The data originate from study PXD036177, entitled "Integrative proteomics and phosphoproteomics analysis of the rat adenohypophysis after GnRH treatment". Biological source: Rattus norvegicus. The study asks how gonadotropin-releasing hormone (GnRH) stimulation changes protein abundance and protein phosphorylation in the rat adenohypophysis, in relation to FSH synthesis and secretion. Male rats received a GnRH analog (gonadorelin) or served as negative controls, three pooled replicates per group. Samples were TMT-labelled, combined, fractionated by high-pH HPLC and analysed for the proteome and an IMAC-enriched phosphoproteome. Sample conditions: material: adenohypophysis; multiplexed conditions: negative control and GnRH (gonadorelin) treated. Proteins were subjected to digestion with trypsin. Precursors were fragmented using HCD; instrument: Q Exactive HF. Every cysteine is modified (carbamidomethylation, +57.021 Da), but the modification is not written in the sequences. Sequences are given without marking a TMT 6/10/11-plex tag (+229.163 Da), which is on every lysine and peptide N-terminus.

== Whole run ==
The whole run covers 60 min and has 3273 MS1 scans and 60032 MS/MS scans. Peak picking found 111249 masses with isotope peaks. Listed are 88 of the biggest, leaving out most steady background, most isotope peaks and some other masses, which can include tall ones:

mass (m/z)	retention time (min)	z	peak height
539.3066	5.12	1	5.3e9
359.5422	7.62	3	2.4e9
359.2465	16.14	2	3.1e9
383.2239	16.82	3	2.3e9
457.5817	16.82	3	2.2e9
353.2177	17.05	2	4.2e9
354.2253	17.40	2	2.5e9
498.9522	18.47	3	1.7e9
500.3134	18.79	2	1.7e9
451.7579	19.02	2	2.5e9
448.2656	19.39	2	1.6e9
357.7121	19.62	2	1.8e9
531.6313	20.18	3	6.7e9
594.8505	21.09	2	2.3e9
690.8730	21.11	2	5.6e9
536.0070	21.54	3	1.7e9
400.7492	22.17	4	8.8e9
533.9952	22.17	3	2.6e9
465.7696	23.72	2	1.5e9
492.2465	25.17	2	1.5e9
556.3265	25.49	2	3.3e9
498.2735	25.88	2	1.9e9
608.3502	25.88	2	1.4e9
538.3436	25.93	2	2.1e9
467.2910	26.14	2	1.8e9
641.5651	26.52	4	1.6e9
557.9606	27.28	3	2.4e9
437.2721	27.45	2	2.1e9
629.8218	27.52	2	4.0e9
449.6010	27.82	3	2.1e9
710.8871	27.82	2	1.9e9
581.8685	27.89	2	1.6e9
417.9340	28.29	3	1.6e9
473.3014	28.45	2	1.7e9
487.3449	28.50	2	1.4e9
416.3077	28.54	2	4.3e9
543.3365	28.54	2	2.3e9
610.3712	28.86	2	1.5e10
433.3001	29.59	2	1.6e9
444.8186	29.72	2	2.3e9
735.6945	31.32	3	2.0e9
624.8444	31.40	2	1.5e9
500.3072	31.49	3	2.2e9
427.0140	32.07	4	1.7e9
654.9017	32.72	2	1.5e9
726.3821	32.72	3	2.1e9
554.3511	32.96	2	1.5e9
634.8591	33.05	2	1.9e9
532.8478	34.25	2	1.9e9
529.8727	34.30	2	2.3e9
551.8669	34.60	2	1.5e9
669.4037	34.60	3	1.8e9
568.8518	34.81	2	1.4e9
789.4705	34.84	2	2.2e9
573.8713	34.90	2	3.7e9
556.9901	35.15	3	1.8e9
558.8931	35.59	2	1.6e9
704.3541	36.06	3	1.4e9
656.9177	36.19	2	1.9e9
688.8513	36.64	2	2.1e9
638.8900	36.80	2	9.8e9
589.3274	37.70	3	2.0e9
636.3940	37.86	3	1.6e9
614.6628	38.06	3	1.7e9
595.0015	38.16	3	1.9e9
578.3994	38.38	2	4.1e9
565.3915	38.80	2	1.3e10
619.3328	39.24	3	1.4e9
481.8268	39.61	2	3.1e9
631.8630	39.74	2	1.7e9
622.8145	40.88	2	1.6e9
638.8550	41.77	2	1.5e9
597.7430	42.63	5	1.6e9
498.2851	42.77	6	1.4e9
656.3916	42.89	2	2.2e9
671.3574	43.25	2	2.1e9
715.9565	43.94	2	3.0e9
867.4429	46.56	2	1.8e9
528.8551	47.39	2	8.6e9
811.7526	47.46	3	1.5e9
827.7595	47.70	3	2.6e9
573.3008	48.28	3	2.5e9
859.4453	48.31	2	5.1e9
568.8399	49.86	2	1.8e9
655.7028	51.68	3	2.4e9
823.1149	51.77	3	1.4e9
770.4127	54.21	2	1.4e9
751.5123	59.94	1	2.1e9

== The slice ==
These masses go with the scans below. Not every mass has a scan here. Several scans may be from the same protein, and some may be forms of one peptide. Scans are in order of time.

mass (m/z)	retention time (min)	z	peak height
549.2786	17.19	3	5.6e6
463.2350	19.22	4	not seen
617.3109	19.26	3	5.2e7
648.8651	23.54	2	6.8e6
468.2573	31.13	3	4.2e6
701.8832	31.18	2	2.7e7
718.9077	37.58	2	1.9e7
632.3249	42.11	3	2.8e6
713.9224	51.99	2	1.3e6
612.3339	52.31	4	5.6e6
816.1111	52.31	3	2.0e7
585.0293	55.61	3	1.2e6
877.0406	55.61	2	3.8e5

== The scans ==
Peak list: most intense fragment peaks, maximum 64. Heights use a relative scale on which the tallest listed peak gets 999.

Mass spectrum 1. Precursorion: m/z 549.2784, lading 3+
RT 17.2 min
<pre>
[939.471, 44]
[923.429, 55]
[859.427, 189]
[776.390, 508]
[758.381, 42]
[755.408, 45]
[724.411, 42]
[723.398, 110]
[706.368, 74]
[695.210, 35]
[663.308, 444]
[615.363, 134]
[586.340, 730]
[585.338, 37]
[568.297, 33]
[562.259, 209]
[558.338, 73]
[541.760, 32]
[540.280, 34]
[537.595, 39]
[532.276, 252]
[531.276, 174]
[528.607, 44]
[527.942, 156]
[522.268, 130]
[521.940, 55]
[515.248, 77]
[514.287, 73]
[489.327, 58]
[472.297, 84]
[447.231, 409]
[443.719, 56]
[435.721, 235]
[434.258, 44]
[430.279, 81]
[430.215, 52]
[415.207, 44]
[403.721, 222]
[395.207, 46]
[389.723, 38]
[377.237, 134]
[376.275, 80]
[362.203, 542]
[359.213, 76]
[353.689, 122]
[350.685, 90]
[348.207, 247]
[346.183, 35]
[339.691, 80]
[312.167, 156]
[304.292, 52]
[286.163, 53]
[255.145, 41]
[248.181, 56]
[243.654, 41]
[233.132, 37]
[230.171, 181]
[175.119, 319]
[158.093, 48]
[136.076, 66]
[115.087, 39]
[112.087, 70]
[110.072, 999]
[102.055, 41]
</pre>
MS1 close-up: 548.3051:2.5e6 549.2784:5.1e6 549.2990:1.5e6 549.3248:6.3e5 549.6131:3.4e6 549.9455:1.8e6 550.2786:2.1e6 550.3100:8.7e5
What each peak is:
y1 175.119
y3 346.183
y4 447.231
y5 562.259
y6 663.308
y7 776.390
y8 923.429
b1 359.213
b2 472.297
b3 586.340
b4 723.398
b4++ 362.203
b5++ 435.721
y1-NH3 158.093
y7-H2O 758.381
y8-CH4SO 859.427
b4-NH3 706.368
b4-NH3++ 353.689
precursor-CH4SO+++ 527.942
E immonium 102.055
H immonium 110.072
R-NH3 immonium 112.087
whole tag 230.171
Candidate: ELNHM[+15.9949]LTDTGNR, probability 0.99
From: Protein S100-A16 (S100a16, A6J6N9)

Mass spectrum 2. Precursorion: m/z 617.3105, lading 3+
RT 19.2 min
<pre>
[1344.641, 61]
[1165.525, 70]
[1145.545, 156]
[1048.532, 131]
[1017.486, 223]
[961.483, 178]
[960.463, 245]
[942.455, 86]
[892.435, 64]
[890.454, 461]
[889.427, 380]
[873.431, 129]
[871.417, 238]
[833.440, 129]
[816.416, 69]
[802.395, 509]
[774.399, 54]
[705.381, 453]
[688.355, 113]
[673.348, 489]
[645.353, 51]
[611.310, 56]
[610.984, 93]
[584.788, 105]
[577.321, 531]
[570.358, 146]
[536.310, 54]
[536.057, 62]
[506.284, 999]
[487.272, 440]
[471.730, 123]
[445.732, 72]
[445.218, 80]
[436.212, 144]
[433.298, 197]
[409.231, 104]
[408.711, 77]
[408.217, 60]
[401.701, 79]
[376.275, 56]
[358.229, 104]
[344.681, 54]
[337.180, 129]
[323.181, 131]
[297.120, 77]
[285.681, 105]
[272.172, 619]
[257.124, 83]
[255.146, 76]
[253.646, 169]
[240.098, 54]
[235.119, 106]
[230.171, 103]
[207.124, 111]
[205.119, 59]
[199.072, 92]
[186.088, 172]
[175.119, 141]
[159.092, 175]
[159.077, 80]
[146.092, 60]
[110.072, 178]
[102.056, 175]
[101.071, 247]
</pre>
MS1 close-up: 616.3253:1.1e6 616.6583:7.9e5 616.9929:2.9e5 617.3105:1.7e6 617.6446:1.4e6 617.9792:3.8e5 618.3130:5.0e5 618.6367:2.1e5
What each peak is:
y1 175.119
y2 272.172
y3 409.231
y3++ 205.119
y4 506.284
y4++ 253.646
y5 577.321
y6 705.381
y7 833.440
y8 890.454
y8++ 445.732
y10 1048.532
b1 358.229
b2 487.272
b3 673.348
b4 802.395
b5 889.427
b6 960.463
b7 1017.486
b8 1145.545
b10 1344.641
y2-NH3 255.146
y6-NH3 688.355
y6-NH3++ 344.681
y7-NH3 816.416
y7-NH3++ 408.711
y8-NH3 873.431
b5-H2O 871.417
b6-H2O 942.455
a3 645.353
a4 774.399
precursor-H2O+++ 611.310
SA internal 159.077
GQ internal 186.088
PH-CO internal 207.124
PH internal 235.119
QQ internal 257.124
Q immonium 101.071
E immonium 102.056
H immonium 110.072
W immonium 159.092
whole tag 230.171
Candidate: QEWESAGQQAPHPR, probability 0.99
From: Drebrin-like protein (Dbnl, Q9JHL4)

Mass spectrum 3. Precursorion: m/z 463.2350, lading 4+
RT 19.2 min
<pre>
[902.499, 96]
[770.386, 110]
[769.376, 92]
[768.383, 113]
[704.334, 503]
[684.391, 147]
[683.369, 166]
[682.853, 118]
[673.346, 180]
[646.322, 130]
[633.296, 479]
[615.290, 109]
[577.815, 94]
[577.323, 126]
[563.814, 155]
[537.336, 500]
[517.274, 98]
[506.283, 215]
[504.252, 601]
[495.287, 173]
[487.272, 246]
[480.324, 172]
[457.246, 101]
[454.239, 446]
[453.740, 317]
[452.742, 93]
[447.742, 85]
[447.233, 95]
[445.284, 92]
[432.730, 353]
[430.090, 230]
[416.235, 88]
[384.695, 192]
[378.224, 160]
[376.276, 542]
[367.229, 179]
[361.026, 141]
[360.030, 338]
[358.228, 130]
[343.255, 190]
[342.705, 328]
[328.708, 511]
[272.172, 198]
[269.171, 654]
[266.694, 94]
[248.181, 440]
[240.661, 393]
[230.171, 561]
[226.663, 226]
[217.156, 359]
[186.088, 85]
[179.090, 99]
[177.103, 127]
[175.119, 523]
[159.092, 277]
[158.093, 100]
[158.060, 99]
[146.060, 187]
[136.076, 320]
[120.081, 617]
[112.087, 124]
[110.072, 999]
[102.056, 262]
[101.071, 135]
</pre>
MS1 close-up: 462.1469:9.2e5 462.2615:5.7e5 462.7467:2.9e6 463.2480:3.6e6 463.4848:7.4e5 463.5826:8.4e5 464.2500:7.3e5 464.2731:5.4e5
The same neutral mass as scan 2, at another charge and at about the same time. Recurring here: scan 2's b1, b2, b3, y1, y2, y4 and y5.
What each peak is:
y1 175.119
y2 272.172
y4 506.283
y5 577.323
b1 358.228
b2 487.272
b3 673.346
y1-NH3 158.093
Q immonium 101.071
E immonium 102.056
H immonium 110.072
R-NH3 immonium 112.087
W immonium 159.092
whole tag 230.171
Candidate: QEWESAGQQAPHPR, probability 0.99
From: Drebrin-like protein (Dbnl, Q9JHL4)

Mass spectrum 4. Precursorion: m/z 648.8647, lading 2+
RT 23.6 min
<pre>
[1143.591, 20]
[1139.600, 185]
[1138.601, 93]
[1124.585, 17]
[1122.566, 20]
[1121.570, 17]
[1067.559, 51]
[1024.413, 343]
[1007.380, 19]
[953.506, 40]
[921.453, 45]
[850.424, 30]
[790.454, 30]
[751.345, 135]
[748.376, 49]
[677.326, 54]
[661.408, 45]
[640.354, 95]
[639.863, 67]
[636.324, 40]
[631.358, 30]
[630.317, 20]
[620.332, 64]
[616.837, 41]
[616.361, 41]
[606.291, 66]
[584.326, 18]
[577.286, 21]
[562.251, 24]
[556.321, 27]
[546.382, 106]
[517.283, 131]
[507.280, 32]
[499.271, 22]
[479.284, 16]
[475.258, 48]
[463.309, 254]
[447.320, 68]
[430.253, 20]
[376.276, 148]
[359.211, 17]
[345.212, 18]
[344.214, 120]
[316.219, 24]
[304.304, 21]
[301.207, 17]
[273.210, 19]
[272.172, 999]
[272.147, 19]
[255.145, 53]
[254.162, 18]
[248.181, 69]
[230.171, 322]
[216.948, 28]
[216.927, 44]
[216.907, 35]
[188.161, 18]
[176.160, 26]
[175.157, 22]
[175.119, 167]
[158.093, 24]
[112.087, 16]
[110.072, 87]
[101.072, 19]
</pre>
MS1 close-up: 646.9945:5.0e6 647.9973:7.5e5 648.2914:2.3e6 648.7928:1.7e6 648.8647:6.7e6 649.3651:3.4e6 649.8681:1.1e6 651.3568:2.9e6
What each peak is:
y1 376.276
y2 447.320
y3 546.382
y4 661.408
y5 790.454
y6 953.506
b1 344.214
b2 507.280
b3 636.324
b4 751.345
b5 850.424
b6 921.453
a1 316.219
a2 479.284
precursor-H2O++ 639.863
precursor-NH3++ 640.354
whole tag 230.171
Candidate: NYEDVAK, probability 0.99
From: Carboxypeptidase Q (Cpq, Q6IRK9)

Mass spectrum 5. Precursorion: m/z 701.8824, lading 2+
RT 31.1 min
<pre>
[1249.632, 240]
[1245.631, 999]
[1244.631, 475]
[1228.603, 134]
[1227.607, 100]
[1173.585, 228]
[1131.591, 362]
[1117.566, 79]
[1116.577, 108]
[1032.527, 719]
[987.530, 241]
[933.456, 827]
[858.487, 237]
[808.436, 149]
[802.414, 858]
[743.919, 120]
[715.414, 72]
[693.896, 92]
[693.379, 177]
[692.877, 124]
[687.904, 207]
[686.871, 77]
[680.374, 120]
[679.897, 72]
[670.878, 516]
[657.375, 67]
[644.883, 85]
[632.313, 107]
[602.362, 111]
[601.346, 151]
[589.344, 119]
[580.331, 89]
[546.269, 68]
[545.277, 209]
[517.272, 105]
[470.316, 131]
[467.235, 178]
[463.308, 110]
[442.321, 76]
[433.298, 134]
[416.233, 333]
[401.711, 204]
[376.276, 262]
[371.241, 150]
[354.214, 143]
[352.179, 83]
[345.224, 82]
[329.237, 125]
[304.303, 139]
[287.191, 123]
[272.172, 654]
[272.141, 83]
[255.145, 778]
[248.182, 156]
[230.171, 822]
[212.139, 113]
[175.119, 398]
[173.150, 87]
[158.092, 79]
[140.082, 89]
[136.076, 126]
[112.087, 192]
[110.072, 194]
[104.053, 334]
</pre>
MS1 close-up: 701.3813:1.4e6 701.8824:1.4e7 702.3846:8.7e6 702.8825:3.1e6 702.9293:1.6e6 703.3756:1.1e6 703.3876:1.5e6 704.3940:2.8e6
What each peak is:
y1 175.119
y2 272.172
y3 371.241
y4 470.316
y5 601.346
y8 858.487
y9 987.530
y10 1116.577
b1 287.191
b2 416.233
b3 545.277
b4 632.313
b6 802.414
b7 933.456
b8 1032.527
b9 1131.591
y1-NH3 158.092
y2-NH3 255.145
y3-NH3 354.214
precursor-H2O++ 692.877
M immonium 104.053
R-NH3 immonium 112.087
whole tag 230.171
precursor-H2O++ 13C 693.379
Candidate: GEESAVMVVPR, probability 0.99
From: Carboxypeptidase Q (Cpq, Q6IRK9)

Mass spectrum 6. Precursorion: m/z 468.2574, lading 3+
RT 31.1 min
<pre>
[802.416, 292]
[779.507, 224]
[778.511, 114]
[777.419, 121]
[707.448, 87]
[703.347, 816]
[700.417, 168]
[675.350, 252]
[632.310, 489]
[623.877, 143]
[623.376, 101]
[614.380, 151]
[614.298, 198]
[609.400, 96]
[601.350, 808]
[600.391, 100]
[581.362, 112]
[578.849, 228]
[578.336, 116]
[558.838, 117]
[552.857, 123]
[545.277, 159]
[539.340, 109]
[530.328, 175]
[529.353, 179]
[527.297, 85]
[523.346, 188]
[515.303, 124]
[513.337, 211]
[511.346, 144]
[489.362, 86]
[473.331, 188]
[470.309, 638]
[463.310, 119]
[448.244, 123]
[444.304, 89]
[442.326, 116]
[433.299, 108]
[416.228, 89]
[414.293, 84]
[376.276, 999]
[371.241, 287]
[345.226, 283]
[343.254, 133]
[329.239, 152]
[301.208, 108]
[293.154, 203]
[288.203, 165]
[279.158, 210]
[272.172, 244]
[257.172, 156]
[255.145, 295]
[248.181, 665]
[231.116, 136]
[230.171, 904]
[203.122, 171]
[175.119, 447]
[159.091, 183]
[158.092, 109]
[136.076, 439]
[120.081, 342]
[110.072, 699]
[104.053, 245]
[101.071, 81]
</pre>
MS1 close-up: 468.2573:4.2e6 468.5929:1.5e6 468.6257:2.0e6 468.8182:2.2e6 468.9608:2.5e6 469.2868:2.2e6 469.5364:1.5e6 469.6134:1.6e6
Same neutral mass as scan 5, in a different charge state and at about the same time. Recurring here: scan 5's b3, b4, b6, y1, y2, y3, y4 and y5.
What each peak is:
y1 175.119
y2 272.172
y3 371.241
y4 470.309
y5 601.350
y6 700.417
b3 545.277
b4 632.310
b5 703.347
b6 802.416
y1-NH3 158.092
y2-NH3 255.145
b4-H2O 614.298
a5 675.350
M immonium 104.053
whole tag 230.171
Candidate: GEESAVMVVPR, probability 0.99
From: Carboxypeptidase Q (Cpq, Q6IRK9)

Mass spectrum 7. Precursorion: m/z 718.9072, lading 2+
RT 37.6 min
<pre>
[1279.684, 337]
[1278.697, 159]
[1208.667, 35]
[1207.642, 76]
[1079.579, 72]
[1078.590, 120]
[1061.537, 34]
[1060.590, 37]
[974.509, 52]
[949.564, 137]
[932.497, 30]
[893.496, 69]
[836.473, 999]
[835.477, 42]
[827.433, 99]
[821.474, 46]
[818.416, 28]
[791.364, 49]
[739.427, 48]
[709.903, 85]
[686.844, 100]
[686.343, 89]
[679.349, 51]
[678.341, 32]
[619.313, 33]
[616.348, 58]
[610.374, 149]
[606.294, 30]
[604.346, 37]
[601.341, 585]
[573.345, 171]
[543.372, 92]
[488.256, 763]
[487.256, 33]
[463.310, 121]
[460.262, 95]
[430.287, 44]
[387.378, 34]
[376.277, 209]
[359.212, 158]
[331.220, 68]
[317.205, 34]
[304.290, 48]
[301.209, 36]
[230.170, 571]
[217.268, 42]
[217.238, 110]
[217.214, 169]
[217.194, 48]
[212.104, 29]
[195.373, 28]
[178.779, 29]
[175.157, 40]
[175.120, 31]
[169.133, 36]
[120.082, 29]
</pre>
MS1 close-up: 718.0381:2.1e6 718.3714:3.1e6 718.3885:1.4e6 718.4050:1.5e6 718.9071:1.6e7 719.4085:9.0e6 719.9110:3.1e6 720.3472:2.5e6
What each peak is:
y1 376.277
y2 463.310
y3 610.374
y4 739.427
y5 836.473
y6 949.564
y7 1078.590
b1 359.212
b2 488.256
b3 601.341
b5 827.433
b6 974.509
b7 1061.537
y7-H2O 1060.590
a1 331.220
a2 460.262
a3 573.345
precursor-H2O++ 709.903
IPEF internal 487.256
F immonium 120.082
whole tag 230.170
Candidate: EEIPEFSK, probability 0.99
From: NADPH--cytochrome P450 reductase (Por, P00388)

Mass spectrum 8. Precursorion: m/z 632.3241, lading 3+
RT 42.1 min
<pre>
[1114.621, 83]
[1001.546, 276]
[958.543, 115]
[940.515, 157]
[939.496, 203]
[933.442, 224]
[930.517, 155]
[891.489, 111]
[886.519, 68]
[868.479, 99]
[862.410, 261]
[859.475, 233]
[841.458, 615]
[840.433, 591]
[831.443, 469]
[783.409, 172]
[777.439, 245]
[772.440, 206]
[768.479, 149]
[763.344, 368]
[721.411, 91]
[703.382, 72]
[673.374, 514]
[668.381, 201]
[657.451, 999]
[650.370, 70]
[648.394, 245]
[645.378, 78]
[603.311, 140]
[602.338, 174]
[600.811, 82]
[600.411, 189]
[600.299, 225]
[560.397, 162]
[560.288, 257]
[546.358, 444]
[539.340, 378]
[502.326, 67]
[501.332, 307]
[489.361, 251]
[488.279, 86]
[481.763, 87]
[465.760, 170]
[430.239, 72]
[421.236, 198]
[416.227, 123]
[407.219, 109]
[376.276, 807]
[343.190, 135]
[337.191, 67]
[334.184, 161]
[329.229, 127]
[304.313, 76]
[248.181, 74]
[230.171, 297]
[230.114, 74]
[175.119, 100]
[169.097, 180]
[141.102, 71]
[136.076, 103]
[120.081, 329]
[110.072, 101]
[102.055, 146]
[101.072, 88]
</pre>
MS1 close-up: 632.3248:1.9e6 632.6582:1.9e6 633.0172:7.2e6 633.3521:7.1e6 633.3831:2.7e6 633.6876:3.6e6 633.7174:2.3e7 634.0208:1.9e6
What each peak is:
y1 175.119
y4 488.279
y5 603.311
y6 763.344
y7 862.410
y8 933.442
b3 501.332
b4 648.394
b5 777.439
b6 891.489
b9-H2O 1114.621
E immonium 102.055
F immonium 120.081
whole tag 230.171
Candidate: ATVFENAAVCDEIAR, probability 0.99
From: Transforming growth factor beta regulator 1 (Tbrg1, Q5PQK8)

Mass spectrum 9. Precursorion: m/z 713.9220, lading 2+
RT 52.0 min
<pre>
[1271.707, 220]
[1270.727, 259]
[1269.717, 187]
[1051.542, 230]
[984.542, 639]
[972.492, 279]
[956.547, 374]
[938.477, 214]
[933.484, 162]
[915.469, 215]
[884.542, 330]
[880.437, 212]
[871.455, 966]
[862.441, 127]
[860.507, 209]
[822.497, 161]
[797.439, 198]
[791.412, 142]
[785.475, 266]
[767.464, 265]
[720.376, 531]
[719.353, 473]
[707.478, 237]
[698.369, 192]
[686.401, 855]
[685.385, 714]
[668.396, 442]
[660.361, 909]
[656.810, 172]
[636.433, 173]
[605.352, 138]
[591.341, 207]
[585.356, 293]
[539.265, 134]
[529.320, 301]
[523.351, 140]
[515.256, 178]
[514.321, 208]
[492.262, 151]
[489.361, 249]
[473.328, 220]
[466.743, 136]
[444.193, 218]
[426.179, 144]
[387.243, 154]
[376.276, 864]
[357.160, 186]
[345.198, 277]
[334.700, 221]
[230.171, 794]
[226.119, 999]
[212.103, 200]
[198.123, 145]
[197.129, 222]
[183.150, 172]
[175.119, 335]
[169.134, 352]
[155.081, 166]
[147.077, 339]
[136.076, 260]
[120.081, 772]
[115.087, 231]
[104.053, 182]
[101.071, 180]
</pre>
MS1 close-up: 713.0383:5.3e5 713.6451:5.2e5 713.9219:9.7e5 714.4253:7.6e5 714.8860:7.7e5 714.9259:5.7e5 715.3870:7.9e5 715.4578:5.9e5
What each peak is:
y1 376.276
y2 489.361
y3 636.433
y4 707.478
y5 822.497
b1 345.198
b2 492.262
b3 605.352
b4 720.376
b5 791.412
b6 938.477
F immonium 120.081
whole tag 230.171
Candidate: DFIDAFLK, probability 0.99
From: Cytochrome P450 2J3 (Cyp2j3, P51590) (or a close relative)

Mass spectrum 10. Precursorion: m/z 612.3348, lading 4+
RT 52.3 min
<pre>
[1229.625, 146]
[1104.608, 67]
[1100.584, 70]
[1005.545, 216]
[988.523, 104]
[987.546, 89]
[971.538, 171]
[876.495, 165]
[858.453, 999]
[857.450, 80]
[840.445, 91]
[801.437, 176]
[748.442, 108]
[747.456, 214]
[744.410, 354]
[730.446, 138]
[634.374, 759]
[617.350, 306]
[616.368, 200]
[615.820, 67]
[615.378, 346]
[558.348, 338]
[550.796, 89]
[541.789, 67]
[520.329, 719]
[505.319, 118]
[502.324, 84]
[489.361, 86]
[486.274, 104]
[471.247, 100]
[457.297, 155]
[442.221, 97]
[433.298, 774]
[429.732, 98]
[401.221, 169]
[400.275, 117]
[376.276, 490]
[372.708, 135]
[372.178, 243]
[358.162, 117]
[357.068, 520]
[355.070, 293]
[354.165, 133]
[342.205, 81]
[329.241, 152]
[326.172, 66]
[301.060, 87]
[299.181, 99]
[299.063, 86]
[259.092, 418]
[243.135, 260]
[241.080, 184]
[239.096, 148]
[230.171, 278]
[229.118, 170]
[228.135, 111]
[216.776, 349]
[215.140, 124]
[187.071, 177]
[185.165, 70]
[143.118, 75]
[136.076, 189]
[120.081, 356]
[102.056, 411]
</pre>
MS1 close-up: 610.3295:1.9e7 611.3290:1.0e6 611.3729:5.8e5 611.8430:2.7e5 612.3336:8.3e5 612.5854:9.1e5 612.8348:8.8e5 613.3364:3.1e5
What each peak is:
y1 376.276
y2 433.298
y3 520.329
y4 634.374
y5 747.456
y6 876.495
y7 1005.545
y8 1104.608
b1 329.241
b2 400.275
b3 457.297
b4 558.348
b6 744.410
b7 801.437
b8 858.453
b9 971.538
b10 1100.584
b11 1229.625
y3-H2O 502.324
y4-H2O 616.368
y4-NH3 617.350
y7-H2O 987.546
y7-NH3 988.523
b8-H2O 840.445
GE internal 187.071
LE-CO internal 215.140
LN internal 228.135
VE internal 229.118
EE-H2O internal 241.080
LE internal 243.135
EE internal 259.092
ELV internal 342.205
LEE-H2O internal 354.165
VEE internal 358.162
LEE internal 372.178
EELV internal 471.247
E immonium 102.056
whole tag 230.171
Candidate: VAGTGEGGLEELVEELNSGK, probability 0.99
From: Drebrin-like protein (Dbnl, Q9JHL4)

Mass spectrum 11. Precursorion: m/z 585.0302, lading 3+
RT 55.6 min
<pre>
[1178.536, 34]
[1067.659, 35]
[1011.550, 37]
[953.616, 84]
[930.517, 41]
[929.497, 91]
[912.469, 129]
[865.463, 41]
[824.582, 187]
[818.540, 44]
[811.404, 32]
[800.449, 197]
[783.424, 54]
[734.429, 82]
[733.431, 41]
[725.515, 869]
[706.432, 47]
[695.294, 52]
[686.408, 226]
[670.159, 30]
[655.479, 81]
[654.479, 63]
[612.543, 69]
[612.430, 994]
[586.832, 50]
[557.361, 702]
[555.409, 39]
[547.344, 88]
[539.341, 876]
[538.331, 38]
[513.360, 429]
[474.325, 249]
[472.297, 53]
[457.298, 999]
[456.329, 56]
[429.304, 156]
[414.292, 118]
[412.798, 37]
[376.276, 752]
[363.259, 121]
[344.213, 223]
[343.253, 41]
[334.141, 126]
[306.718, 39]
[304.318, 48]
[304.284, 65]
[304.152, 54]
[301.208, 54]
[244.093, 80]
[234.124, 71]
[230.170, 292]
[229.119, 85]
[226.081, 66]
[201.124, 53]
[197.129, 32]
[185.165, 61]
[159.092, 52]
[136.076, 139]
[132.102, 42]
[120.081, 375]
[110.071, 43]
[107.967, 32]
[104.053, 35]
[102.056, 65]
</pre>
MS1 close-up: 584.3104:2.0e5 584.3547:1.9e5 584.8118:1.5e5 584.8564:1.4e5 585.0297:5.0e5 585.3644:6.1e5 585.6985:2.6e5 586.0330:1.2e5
What each peak is:
y1 376.276
y2 539.341
y3 686.408
y4 800.449
y5 929.497
b1 301.208
b2 414.292
b3 513.360
b4 612.430
b5 725.515
b6 824.582
b7 953.616
b8 1067.659
y4-NH3 783.424
y5-NH3 912.469
VE-CO internal 201.124
EN-H2O internal 226.081
VE internal 229.119
EN internal 244.093
E immonium 102.056
F immonium 120.081
Y immonium 136.076
whole tag 230.170
Candidate: ALVVLVENFYK, probability 0.99
From: Protein S100-A16 (S100a16, A6J6N9)

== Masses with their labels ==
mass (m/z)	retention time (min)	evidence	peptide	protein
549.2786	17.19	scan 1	ELNHM[+15.9949]LTDTGNR	S100a16
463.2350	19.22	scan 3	QEWESAGQQAPHPR	Dbnl
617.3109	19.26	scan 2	QEWESAGQQAPHPR	Dbnl
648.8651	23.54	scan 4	NYEDVAK	Cpq
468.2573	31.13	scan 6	GEESAVMVVPR	Cpq
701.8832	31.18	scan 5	GEESAVMVVPR	Cpq
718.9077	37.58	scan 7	EEIPEFSK	Por
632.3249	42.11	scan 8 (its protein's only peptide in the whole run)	ATVFENAAVCDEIAR	Tbrg1 (rests on one peptide)
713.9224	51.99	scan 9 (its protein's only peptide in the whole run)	DFIDAFLK	Cyp2j3 (or a close relative) (rests on one peptide)
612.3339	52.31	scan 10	VAGTGEGGLEELVEELNSGK	Dbnl
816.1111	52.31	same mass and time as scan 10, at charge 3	VAGTGEGGLEELVEELNSGK	Dbnl
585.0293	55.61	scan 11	ALVVLVENFYK	S100a16
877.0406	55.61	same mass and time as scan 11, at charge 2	ALVVLVENFYK	S100a16

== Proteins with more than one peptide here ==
- Scans 1 and 11: 2 peptides of Protein S100-A16 (S100a16, A6J6N9). These scans cover residues 11-21 and 45-56 of its 123 residues.
- Scans 2, 3 and 10: 2 peptides of Drebrin-like protein (Dbnl, Q9JHL4). These scans cover residues 42-61 and 253-266 of its 436 residues.
- Scans 4, 5 and 6: 2 peptides of Carboxypeptidase Q (Cpq, Q6IRK9). These scans cover residues 42-48 and 116-126 of its 472 residues.